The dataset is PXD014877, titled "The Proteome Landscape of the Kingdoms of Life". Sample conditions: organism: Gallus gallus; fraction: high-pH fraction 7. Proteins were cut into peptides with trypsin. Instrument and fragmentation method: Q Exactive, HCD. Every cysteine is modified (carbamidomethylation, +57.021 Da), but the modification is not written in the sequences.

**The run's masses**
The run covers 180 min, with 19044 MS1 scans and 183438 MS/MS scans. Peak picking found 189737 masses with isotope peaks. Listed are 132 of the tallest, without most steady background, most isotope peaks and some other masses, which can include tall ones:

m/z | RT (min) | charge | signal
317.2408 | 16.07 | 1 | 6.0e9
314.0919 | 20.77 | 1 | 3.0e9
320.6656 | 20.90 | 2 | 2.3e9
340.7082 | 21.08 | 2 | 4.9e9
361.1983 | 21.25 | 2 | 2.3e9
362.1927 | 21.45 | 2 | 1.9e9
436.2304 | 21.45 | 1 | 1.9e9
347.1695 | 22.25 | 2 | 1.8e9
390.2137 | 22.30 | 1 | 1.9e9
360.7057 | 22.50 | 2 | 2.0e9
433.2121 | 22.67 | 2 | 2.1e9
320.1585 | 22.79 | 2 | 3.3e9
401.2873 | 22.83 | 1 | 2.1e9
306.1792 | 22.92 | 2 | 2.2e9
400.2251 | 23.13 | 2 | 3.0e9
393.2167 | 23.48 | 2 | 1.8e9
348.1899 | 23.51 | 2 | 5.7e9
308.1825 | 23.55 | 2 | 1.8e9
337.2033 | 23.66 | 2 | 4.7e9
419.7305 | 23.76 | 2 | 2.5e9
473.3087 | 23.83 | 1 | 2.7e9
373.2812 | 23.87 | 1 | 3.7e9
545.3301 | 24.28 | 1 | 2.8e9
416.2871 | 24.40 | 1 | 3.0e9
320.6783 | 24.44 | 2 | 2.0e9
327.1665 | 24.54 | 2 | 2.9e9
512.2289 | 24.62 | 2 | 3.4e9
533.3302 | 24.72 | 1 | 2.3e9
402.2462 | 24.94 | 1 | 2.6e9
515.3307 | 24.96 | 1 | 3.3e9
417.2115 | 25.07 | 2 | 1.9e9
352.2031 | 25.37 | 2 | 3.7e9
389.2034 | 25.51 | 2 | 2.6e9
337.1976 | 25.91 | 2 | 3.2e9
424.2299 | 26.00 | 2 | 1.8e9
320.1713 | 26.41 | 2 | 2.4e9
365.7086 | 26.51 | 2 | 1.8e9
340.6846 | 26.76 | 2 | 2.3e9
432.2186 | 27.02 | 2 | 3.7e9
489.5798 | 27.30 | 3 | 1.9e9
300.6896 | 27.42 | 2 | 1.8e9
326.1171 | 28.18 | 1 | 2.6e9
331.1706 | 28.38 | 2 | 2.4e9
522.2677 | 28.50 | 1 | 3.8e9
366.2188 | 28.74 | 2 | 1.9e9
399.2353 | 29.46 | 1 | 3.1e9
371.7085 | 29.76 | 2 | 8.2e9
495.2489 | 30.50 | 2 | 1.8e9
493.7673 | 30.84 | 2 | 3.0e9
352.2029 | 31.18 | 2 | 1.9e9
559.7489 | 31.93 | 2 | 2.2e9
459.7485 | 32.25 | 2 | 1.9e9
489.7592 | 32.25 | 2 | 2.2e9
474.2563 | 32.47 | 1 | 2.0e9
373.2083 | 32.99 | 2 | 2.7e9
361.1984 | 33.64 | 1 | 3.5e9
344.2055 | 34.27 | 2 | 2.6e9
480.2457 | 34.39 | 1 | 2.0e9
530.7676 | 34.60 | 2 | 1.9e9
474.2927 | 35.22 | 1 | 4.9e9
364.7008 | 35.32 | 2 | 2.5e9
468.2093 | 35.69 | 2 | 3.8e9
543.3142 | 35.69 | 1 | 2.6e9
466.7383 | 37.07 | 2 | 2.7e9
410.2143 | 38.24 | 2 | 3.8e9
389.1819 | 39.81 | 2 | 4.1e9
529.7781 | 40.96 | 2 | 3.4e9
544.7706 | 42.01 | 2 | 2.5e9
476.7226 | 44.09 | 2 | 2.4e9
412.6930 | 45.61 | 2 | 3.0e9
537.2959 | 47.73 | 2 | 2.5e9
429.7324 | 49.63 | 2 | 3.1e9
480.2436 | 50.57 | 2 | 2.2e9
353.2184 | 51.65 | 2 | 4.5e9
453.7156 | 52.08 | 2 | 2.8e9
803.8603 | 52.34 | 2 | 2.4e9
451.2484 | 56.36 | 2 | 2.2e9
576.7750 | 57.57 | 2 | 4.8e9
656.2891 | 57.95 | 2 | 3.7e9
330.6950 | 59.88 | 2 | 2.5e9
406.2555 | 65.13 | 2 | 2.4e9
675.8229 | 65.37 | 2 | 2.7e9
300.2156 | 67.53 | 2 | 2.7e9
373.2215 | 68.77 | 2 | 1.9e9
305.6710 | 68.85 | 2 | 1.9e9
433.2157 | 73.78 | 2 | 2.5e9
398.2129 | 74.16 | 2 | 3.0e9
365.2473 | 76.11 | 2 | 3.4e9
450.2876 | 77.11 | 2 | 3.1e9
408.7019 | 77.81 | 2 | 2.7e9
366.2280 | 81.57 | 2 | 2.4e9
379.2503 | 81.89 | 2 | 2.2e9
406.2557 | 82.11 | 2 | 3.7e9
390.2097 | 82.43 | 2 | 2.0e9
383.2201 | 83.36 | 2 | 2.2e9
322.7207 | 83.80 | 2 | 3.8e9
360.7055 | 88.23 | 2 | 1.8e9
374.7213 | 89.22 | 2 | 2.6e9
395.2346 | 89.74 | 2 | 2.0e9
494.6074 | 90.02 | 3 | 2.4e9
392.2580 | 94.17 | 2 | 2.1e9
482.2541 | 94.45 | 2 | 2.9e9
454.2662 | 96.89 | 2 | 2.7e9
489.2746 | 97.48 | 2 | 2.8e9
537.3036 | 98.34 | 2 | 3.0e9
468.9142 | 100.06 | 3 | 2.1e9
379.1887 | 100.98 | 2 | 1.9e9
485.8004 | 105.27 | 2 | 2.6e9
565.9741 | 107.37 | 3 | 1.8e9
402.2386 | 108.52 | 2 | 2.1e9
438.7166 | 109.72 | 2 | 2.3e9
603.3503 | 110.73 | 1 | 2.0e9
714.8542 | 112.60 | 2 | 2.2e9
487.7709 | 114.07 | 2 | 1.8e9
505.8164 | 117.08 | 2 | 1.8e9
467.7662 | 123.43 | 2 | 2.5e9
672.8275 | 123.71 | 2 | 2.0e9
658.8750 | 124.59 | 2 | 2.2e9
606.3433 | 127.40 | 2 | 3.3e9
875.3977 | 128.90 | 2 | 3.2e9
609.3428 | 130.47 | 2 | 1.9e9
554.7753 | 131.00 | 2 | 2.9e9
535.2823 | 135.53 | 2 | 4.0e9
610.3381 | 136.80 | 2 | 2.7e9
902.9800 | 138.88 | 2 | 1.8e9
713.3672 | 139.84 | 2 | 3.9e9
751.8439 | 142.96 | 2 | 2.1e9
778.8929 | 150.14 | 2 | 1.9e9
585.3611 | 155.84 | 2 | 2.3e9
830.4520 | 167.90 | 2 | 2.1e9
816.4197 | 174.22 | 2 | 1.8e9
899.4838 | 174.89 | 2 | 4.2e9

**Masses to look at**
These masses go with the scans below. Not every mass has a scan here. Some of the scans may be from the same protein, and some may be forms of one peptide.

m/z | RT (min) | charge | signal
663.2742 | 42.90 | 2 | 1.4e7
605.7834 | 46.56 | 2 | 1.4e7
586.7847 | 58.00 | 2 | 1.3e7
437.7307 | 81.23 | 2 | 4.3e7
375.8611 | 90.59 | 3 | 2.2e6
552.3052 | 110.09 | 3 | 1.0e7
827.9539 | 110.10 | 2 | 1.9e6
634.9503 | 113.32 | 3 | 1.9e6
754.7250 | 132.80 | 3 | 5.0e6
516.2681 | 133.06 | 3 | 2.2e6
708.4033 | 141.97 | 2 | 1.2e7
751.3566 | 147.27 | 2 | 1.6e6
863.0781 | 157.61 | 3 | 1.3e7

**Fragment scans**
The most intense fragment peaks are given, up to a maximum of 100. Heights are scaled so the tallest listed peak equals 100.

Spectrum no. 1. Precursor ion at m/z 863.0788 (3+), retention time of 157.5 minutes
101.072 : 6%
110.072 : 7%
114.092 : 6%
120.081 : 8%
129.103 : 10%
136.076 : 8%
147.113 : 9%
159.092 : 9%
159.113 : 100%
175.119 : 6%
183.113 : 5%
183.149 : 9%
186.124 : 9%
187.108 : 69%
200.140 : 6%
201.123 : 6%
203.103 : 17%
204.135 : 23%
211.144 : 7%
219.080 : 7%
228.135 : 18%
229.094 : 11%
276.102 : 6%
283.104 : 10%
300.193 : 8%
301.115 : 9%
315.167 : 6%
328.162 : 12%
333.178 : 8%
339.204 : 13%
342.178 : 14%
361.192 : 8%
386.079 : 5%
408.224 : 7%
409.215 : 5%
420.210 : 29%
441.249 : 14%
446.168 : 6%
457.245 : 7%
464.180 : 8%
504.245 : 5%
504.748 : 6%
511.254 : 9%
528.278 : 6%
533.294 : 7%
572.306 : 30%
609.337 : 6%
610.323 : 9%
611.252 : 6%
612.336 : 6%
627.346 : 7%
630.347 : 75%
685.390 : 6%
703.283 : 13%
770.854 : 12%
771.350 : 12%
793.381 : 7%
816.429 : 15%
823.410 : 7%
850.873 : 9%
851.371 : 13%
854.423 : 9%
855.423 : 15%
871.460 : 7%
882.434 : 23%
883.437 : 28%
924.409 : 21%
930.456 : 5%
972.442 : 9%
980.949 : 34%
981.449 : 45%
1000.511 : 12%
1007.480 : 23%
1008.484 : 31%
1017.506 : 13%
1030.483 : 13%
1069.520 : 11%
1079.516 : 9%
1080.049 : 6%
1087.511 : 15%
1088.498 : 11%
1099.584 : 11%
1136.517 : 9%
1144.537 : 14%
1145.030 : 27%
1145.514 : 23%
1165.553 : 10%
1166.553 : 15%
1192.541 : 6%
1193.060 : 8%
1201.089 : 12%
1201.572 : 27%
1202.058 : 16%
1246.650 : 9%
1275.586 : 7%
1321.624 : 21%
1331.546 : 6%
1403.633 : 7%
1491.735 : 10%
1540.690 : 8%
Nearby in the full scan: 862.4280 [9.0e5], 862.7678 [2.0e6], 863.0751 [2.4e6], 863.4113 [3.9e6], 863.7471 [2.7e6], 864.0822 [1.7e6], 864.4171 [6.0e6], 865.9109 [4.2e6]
Best candidate: SVLNNVIFCHQEESNWPLSEGK (confidence 99%)
From: RAD50 double strand break repair protein (RAD50, A0A8V0YV55)
Explained peaks:
147.113,y1
204.135,y2
333.178,y3
420.210,y4
533.294,y5
630.347,y6
816.429,y7
1017.506,y9
1275.586,y11
1403.633,y12
1540.690,y13
770.854,y13^2
850.873,y14^2
924.409,y15^2
980.949,y16^2
1030.483,y17^2
1087.511,y18^2
1144.537,y19^2
187.108,b2
300.193,b3
528.278,b5
627.346,b6
1192.541,b20^2
129.103,y1-18
186.124,y2-18
315.167,y3-18
612.336,y6-18
972.442,y16-17^2
511.254,b5-17
609.337,b6-18
610.323,b6-17
159.113,a2
183.113,LS-18 internal
183.149,PL-28 internal
200.140,LN-28 internal
201.123,LS internal
211.144,PL internal
228.135,LN internal
229.094,NN internal
328.162,NNV internal
342.178,LNN internal
441.249,VLNN internal
101.072,immonium Q
110.072,immonium H
120.081,immonium F
159.092,immonium W
771.350,y13^2 M+1
851.371,y14^2 M+1
981.449,y16^2 M+1
1145.030,y19^2 M+1

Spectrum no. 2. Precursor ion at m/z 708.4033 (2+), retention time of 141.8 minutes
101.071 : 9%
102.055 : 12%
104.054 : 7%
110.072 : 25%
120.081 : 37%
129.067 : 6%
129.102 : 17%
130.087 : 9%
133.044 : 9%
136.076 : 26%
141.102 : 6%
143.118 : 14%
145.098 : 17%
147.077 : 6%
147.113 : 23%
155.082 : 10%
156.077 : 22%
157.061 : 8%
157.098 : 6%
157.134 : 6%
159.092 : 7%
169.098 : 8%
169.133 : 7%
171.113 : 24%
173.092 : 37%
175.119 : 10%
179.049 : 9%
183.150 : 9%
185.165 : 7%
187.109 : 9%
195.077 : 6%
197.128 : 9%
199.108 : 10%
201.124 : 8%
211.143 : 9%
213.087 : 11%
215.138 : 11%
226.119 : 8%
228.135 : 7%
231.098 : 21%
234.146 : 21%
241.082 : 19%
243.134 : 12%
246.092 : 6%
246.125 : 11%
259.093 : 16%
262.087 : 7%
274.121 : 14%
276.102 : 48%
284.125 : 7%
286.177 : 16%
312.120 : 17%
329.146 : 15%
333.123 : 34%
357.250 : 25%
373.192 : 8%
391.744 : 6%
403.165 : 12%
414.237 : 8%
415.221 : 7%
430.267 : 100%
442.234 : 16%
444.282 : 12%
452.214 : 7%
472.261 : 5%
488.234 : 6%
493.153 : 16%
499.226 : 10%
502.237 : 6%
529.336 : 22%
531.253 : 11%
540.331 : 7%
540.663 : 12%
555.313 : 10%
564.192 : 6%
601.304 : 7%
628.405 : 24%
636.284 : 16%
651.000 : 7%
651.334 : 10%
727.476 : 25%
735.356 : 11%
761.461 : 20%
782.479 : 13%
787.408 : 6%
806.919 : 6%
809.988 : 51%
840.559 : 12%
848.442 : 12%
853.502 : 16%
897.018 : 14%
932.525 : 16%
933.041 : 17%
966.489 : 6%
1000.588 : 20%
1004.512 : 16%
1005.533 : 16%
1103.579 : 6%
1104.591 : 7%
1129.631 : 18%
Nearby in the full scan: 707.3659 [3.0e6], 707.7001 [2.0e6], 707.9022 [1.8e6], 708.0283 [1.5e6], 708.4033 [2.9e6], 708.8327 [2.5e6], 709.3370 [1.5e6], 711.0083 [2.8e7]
Best candidate: TAIECLVVVPVSK selected as M+1 (confidence 99%)
From: Probable ATP-dependent RNA helicase DHX35 (DHX35, A0A8V0ZUF1)
Explained peaks:
147.113,y1
234.146,y2
430.267,y4
529.336,y5
628.405,y6
727.476,y7
840.559,y8
1000.588,y9
1129.631,y10
173.092,b2
286.177,b3
415.221,b4
787.408,b7
129.102,y1-18
130.087,y1-17
155.082,b2-18
145.098,a2
373.192,CLV internal
403.165,IEC internal
472.261,CLVV internal
502.237,ECLV internal
102.055,immonium E
133.044,immonium C(cam)

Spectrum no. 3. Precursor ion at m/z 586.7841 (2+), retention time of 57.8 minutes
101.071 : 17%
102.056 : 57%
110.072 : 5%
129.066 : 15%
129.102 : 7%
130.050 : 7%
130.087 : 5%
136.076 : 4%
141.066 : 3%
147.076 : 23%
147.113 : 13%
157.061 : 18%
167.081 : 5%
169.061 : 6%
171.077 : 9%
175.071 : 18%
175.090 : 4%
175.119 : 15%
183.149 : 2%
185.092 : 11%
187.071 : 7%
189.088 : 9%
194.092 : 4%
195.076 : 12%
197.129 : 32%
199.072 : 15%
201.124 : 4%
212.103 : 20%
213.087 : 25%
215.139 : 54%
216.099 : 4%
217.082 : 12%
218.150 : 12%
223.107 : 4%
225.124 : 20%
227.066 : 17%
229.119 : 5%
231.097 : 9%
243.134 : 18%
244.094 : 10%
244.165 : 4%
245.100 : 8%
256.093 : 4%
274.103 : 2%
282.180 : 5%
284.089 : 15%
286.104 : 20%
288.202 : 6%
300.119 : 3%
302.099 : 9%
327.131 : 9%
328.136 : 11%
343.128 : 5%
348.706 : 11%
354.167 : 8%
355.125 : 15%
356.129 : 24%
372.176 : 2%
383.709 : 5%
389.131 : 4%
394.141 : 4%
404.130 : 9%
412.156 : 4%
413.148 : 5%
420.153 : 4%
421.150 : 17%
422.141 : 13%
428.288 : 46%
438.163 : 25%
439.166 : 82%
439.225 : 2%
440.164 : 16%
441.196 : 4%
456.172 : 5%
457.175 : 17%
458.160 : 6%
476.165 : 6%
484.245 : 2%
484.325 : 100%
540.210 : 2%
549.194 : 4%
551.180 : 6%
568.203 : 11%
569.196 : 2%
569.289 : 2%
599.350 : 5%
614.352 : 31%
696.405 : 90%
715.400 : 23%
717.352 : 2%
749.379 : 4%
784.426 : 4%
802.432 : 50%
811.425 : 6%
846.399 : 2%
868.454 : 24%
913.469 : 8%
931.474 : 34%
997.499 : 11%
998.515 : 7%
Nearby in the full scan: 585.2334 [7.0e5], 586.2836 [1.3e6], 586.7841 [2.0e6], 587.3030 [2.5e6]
Best candidate: SSEGDPDPVLR selected as M+1 (confidence 99%)
From: Probable ATP-dependent RNA helicase DHX35 (DHX35, A0A8V0ZUF1)
Explained peaks:
175.119,y1
288.202,y2
484.325,y4
599.350,y5
696.405,y6
348.706,y6^2
811.425,y7
868.454,y8
997.499,y9
175.071,b2
476.165,b5
157.061,b2-18
286.104,b3-18
343.128,b4-18
147.076,a2
256.093,SEG-18 internal
274.103,SEG internal
284.089,EGD-18 internal
302.099,EGD internal
389.131,SEGD internal
102.056,immonium E

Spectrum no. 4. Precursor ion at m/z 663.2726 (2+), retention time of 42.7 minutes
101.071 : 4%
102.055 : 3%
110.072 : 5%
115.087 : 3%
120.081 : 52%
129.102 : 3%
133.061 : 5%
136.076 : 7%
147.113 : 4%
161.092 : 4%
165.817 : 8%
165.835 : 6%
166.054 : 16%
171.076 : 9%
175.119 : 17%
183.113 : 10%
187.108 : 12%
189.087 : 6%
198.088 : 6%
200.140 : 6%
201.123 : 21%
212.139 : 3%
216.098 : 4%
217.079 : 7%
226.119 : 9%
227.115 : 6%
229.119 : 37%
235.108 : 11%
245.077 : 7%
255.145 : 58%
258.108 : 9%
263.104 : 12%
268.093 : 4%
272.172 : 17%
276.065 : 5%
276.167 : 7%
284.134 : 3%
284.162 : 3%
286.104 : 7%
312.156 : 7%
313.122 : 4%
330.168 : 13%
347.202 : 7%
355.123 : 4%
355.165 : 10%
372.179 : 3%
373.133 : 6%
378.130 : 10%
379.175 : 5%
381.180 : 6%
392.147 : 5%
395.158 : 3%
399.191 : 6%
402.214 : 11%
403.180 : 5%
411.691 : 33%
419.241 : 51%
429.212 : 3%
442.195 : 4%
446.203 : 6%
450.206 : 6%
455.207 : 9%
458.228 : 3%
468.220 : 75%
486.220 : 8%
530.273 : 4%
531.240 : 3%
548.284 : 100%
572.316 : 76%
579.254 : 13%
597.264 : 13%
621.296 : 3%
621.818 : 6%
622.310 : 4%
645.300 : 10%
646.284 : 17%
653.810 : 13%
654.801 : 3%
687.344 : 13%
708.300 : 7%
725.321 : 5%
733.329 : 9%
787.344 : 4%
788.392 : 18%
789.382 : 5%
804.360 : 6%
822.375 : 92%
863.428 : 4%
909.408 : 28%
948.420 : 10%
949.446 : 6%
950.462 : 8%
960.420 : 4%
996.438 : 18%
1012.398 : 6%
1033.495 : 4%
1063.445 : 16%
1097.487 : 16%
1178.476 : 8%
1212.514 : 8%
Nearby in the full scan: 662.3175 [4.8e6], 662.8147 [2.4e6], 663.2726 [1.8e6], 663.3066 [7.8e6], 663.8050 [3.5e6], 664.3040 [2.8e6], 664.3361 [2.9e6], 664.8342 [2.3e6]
Best candidate: FDDCTDPQATR (confidence 99%)
From: Probable ATP-dependent RNA helicase DHX35 (DHX35, A0A8V0ZUF1)
Explained peaks:
175.119,y1
276.167,y2
347.202,y3
572.316,y5
687.344,y6
788.392,y7
948.420,y8
1063.445,y9
1178.476,y10
263.104,b2
378.130,b3
235.108,a2
442.195,TDPQ internal
101.071,immonium Q
120.081,immonium F

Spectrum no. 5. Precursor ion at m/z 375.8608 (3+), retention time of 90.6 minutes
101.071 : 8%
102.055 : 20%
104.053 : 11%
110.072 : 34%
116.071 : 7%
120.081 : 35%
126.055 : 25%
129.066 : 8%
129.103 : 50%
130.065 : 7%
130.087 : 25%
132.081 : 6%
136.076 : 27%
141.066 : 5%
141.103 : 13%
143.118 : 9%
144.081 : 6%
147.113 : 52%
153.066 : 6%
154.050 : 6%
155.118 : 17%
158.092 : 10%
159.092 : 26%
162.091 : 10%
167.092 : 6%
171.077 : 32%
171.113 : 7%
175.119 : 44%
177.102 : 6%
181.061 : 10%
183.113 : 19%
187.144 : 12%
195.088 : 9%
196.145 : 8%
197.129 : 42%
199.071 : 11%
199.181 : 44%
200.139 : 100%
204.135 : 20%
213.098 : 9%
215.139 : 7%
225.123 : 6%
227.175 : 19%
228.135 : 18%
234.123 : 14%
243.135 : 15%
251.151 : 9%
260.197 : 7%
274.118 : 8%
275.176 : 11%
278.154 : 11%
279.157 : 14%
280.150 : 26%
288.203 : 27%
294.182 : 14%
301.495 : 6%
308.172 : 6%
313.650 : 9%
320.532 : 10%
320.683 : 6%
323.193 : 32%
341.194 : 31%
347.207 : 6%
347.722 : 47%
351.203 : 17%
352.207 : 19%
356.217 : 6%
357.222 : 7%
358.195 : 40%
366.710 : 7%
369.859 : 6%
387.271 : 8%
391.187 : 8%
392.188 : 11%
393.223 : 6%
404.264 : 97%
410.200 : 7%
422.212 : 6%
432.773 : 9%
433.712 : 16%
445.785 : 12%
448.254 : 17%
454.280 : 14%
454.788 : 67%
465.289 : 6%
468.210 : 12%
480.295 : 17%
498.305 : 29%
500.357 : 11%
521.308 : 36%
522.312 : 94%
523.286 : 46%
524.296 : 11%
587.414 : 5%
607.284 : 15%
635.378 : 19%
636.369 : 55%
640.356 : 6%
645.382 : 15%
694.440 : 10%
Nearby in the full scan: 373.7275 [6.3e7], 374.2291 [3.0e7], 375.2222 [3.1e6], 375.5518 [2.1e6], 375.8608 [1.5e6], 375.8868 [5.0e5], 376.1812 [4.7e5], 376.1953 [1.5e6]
Best candidate: QLEDWLHGK (confidence 90%)
From: RAD50 double strand break repair protein (RAD50, A0A8V0YV55)
Explained peaks:
147.113,y1
204.135,y2
341.194,y3
454.280,y4
640.356,y5
320.683,y5^2
129.103,y1-18
130.087,y1-17
433.712,y7-18^2
225.123,b2-17
468.210,b4-18
101.071,a1
369.859,precursor-18^3
102.055,immonium E
110.072,immonium H
159.092,immonium W

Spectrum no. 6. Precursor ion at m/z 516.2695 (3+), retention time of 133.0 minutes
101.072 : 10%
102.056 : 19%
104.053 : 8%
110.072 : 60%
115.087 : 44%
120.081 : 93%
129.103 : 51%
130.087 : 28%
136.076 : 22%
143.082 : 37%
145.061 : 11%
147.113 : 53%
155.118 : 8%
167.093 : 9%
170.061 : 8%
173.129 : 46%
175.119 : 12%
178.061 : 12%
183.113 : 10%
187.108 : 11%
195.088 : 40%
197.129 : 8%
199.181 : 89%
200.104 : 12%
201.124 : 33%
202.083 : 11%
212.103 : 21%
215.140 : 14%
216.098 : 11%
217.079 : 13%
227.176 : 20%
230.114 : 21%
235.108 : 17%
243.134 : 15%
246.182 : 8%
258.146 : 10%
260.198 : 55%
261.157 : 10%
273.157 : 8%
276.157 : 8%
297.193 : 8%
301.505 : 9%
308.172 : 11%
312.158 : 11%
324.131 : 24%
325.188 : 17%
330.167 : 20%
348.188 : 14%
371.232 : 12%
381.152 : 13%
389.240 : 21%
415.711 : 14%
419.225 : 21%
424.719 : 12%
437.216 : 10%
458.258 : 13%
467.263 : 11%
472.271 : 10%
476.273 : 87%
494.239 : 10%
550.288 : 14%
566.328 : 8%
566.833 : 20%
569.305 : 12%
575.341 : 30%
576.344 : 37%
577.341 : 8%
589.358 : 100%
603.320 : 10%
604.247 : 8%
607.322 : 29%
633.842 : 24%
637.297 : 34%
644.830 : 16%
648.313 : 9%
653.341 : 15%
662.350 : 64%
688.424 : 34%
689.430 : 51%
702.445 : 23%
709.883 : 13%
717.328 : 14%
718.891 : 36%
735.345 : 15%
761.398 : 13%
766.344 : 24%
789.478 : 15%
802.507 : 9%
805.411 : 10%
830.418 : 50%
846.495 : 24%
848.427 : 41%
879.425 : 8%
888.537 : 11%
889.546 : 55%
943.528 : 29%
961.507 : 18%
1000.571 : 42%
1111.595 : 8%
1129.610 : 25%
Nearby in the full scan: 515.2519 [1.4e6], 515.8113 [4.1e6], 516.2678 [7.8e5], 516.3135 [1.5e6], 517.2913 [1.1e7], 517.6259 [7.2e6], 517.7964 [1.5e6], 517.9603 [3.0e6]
Best candidate: AQQALGVLESMASNK (confidence 90%)
From: Ectopic P-granules 5 autophagy tethering factor (EPG5, A0A8V0YD01)
Explained peaks:
147.113,y1
261.157,y2
348.188,y3
419.225,y4
637.297,y6
766.344,y7
879.425,y8
200.104,b2
569.305,b6
129.103,y1-18
130.087,y1-17
101.072,immonium Q
102.056,immonium E
104.053,immonium M

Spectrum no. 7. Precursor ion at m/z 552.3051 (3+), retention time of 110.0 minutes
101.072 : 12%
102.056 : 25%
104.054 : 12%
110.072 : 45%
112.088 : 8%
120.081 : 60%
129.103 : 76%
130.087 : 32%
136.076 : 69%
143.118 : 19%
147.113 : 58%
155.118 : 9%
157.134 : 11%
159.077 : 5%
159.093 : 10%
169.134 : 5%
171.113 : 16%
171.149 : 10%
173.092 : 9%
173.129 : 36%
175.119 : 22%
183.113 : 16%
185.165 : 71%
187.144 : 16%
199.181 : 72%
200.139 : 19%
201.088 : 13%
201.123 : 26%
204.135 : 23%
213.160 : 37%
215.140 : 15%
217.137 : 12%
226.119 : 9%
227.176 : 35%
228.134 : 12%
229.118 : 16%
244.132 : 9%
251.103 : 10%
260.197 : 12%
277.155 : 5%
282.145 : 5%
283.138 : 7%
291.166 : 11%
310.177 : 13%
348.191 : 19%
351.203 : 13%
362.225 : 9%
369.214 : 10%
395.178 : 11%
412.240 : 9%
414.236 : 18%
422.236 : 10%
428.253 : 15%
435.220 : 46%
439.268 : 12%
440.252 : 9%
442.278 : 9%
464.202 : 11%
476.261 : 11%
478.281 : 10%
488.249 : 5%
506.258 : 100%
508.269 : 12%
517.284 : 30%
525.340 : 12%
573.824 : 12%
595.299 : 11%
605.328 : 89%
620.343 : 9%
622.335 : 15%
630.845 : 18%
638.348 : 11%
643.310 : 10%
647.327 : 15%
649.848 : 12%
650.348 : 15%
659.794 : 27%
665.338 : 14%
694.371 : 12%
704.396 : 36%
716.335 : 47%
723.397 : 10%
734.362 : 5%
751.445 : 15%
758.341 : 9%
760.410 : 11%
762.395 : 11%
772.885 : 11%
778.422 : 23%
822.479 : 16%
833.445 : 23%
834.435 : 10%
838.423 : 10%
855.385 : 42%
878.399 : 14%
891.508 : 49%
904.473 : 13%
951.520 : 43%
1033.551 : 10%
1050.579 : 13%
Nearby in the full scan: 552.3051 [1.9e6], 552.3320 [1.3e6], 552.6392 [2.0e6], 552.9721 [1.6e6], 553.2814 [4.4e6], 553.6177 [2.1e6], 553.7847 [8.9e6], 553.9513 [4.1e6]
Best candidate: LDKPPSLAEVVASGSGK (confidence 99%)
From: Ectopic P-granules 5 autophagy tethering factor (EPG5, A0A8V0YD01)
Explained peaks:
147.113,y1
204.135,y2
291.166,y3
348.191,y4
435.220,y5
506.258,y6
605.328,y7
704.396,y8
833.445,y9
904.473,y10
649.848,y14^2
229.118,b2
638.348,b6
751.445,b7
822.479,b8
951.520,b9
476.261,b9^2
1050.579,b10
129.103,y1-18
130.087,y1-17
488.249,y6-18
620.343,b6-18
1033.551,b10-17
517.284,b10-17^2
201.123,a2
282.145,PPS internal
369.214,PSLA internal
102.056,immonium E
650.348,y14^2 M+1

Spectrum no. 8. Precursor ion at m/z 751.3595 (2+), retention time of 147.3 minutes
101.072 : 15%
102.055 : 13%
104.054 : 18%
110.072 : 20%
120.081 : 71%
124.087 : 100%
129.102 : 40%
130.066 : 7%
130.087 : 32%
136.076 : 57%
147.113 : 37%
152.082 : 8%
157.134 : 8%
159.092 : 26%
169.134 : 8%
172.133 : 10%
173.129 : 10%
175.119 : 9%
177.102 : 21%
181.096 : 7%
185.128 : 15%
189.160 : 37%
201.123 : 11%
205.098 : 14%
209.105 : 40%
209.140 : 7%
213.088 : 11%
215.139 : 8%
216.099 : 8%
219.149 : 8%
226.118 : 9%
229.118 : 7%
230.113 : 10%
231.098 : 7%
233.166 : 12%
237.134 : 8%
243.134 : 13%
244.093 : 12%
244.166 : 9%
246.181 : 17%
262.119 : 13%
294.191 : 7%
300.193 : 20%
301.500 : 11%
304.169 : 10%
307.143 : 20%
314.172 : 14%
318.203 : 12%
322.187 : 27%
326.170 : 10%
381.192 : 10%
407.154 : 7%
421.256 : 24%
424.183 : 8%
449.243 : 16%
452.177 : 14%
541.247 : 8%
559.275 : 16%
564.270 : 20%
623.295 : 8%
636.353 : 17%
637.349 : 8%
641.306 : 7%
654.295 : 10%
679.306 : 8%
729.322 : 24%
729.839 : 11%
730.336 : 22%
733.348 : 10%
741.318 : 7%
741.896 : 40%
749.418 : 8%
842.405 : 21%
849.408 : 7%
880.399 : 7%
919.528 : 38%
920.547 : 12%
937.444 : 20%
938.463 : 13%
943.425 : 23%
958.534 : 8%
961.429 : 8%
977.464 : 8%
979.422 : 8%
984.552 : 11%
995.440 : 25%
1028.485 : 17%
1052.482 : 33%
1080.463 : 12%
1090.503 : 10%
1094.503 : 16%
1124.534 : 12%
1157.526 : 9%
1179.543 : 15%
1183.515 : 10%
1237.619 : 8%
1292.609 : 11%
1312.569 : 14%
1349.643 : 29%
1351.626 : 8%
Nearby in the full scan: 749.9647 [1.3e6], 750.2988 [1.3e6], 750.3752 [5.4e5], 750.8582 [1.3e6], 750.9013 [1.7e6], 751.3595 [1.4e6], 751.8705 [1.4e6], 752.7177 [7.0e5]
Best candidate: ETIEWLSTSFCK selected as M+1 (confidence 95%)
From: Ectopic P-granules 5 autophagy tethering factor (EPG5, A0A8V0YD01)
Explained peaks:
147.113,y1
307.143,y2
541.247,y4
729.322,y6
842.405,y7
1028.485,y8
1157.526,y9
231.098,b2
129.102,y1-18
130.087,y1-17
213.088,b2-18
326.170,b3-18
102.055,a1
120.081,immonium F
159.092,immonium W

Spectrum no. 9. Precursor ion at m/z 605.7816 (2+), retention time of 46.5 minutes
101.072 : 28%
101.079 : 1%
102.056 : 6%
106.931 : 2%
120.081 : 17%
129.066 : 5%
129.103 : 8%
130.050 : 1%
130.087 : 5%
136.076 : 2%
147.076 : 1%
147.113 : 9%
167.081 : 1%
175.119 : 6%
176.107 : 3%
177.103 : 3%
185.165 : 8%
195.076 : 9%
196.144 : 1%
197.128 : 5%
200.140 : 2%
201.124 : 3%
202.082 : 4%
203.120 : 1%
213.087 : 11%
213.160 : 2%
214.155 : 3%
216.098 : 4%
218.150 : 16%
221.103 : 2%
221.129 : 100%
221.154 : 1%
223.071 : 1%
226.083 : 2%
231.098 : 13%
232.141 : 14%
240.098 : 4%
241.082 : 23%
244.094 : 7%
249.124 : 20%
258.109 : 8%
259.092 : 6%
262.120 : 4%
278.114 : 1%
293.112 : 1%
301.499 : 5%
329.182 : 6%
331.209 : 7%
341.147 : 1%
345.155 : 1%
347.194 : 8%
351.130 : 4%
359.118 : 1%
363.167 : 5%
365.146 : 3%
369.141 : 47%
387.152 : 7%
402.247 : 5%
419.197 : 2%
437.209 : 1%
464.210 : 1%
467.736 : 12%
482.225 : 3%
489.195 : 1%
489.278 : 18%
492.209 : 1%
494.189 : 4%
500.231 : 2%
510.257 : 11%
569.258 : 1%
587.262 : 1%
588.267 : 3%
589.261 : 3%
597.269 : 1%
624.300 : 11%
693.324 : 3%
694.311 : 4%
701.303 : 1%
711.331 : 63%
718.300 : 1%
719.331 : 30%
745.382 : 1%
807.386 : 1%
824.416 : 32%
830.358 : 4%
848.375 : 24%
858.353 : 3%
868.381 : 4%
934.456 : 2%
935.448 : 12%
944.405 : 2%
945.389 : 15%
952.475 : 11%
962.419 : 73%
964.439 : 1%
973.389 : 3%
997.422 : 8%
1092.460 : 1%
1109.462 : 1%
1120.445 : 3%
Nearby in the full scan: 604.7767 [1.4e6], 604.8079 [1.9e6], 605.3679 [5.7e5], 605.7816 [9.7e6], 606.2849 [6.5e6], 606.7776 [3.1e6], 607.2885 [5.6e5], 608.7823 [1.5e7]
Best candidate: EEQLSNYEAK (confidence 99%)
From: RAD50 double strand break repair protein (RAD50, A0A8V0YV55)
Explained peaks:
147.113,y1
218.150,y2
347.194,y3
510.257,y4
624.300,y5
711.331,y6
824.416,y7
952.475,y8
259.092,b2
387.152,b3
500.231,b4
587.262,b5
129.103,y1-18
130.087,y1-17
200.140,y2-18
201.124,y2-17
329.182,y3-18
693.324,y6-18
694.311,y6-17
807.386,y7-17
934.456,y8-18
935.448,y8-17
467.736,y8-18^2
241.082,b2-18
369.141,b3-18
482.225,b4-18
569.258,b5-18
102.056,a1
231.098,a2
597.269,precursor-17^2
365.146,SNY internal
494.189,SNYE internal
101.072,immonium Q
136.076,immonium Y
Another precursor seems to contribute: TFNEDDSAVGR [z=2] - y1 175.119, y2 232.141, b2 249.124, y3 331.209, b3 363.167, y4 402.247, y5 489.278, b4 492.209, y7 719.331, y8 848.375, y9 962.419

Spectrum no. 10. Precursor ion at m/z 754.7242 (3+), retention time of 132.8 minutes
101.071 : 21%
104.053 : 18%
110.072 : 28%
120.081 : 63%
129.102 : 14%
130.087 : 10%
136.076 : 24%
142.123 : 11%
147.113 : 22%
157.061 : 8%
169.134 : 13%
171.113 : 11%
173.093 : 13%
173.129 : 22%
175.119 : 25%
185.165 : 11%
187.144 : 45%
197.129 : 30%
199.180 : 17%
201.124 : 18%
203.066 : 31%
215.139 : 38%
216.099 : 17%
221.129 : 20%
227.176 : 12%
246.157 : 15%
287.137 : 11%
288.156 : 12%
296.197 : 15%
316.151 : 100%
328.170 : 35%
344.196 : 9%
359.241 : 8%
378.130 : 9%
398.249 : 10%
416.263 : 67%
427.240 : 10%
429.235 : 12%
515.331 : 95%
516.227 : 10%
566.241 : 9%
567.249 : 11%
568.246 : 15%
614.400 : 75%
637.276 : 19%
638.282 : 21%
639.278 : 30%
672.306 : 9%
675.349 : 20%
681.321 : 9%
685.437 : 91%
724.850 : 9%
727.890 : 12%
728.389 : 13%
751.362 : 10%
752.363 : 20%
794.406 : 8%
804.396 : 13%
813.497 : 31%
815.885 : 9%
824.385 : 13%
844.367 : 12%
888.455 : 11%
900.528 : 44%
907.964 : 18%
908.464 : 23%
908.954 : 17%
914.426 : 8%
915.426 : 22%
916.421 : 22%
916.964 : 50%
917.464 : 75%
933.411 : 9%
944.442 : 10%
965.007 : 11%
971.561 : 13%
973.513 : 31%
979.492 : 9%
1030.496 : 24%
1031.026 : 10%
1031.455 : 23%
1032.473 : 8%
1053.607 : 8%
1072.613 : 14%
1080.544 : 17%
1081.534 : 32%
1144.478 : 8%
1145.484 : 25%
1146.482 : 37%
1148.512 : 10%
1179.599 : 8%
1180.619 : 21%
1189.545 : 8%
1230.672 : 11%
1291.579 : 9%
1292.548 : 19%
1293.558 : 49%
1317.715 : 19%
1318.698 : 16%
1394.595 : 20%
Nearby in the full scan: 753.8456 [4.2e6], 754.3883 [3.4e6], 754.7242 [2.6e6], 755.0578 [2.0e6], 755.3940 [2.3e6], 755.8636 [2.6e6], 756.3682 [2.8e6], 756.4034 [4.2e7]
Best candidate: SDLLGSSFHSSATASQAVVGIAR selected as M+1 (confidence 99%)
From: Ectopic P-granules 5 autophagy tethering factor (EPG5, A0A8V0YD01)
Explained peaks:
175.119,y1
246.157,y2
359.241,y3
416.263,y4
515.331,y5
614.400,y6
685.437,y7
813.497,y8
900.528,y9
971.561,y10
1072.613,y11
1230.672,y13
1317.715,y14
727.890,y15^2
888.455,y18^2
916.964,y19^2
973.513,y20^2
203.066,b2
316.151,b3
429.235,b4
944.442,b9
1189.545,b12
681.321,b14^2
824.385,b17^2
398.249,y4-18
907.964,y19-18^2
288.156,a3
171.113,LG internal
173.093,AT internal
199.180,LL-28 internal
216.099,SQ internal
227.176,LL internal
287.137,ASQ internal
101.071,immonium Q
110.072,immonium H
120.081,immonium F
728.389,y15^2 M+1
908.464,y19-18^2 M+1
917.464,y19^2 M+1

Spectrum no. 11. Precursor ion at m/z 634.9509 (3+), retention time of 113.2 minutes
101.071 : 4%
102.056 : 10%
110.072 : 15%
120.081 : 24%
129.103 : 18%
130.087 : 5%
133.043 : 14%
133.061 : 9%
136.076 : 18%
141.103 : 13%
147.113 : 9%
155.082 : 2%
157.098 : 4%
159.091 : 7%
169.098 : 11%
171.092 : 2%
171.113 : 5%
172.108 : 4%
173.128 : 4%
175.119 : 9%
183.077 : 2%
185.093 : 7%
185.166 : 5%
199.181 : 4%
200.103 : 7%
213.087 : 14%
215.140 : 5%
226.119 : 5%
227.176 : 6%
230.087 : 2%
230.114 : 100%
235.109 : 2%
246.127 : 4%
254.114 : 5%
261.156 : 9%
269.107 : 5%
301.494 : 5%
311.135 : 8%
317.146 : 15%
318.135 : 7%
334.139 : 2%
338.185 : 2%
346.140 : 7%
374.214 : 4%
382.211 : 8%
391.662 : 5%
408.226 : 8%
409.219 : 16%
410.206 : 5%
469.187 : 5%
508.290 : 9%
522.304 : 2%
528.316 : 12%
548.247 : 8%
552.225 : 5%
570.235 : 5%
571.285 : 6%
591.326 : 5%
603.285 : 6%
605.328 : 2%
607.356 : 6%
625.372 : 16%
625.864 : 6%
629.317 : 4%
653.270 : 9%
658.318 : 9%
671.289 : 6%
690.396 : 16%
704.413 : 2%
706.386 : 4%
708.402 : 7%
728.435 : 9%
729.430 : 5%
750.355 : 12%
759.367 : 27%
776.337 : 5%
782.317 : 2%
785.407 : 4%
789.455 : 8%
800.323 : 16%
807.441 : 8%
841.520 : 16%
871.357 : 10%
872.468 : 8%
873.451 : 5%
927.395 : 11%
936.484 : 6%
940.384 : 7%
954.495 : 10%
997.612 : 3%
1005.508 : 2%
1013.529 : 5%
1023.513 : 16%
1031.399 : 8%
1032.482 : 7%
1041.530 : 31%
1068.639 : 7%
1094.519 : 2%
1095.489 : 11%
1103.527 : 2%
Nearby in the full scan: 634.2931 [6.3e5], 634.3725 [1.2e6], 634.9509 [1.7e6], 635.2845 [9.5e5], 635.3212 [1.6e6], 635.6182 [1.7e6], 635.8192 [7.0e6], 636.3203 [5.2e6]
Best candidate: HMAETTEACITSYFNK (confidence 99%)
From: Ectopic P-granules 5 autophagy tethering factor (EPG5, A0A8V0YD01)
Explained peaks:
147.113,y1
261.156,y2
408.226,y3
571.285,y4
658.318,y5
759.367,y6
1032.482,y8
1103.527,y9
269.107,b2
469.187,b4
570.235,b5
671.289,b6
800.323,b7
871.357,b8
1031.399,b9
129.103,y1-18
130.087,y1-17
552.225,b5-18
653.270,b6-18
782.317,b7-18
391.662,b7-18^2
102.056,immonium E
110.072,immonium H
120.081,immonium F
133.043,immonium C(cam)
136.076,immonium Y
Another precursor seems to contribute: QAAGVISLPVGGAK [z=2] - b2 200.103, y6 528.316, y8 728.435, y9 841.520, y11 997.612, y12 1068.639

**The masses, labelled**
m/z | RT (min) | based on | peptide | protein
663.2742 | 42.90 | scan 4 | FDDCTDPQATR | DHX35
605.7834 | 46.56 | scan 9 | EEQLSNYEAK | RAD50
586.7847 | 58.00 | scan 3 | SSEGDPDPVLR selected as M+1 | DHX35
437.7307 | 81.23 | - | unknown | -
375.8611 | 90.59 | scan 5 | QLEDWLHGK | RAD50
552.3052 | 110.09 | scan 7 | LDKPPSLAEVVASGSGK | EPG5
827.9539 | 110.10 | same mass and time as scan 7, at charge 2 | LDKPPSLAEVVASGSGK | EPG5
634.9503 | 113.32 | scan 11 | HMAETTEACITSYFNK | EPG5
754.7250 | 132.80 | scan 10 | SDLLGSSFHSSATASQAVVGIAR selected as M+1 | EPG5
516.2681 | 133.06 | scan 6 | AQQALGVLESMASNK | EPG5
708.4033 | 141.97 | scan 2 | TAIECLVVVPVSK selected as M+1 | DHX35
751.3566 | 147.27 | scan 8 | ETIEWLSTSFCK selected as M+1 | EPG5
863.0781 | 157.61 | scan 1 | SVLNNVIFCHQEESNWPLSEGK | RAD50

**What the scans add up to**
- Scans 1, 5 and 9: 3 peptides of RAD50 double strand break repair protein (RAD50, A0A8V0YV55). These scans cover residues 150-171, 576-584 and 620-629 of its 1313 residues.
- Scans 2, 3 and 4: 3 peptides of Probable ATP-dependent RNA helicase DHX35 (DHX35, A0A8V0ZUF1). These scans cover residues 138-148, 372-384 and 598-608 of its 712 residues.
- Scans 6, 7, 8, 10 and 11: 5 peptides of Ectopic P-granules 5 autophagy tethering factor (EPG5, A0A8V0YD01). These scans cover residues 127-166, 1894-1905, 2325-2340 and 2522-2536 of its 2584 residues.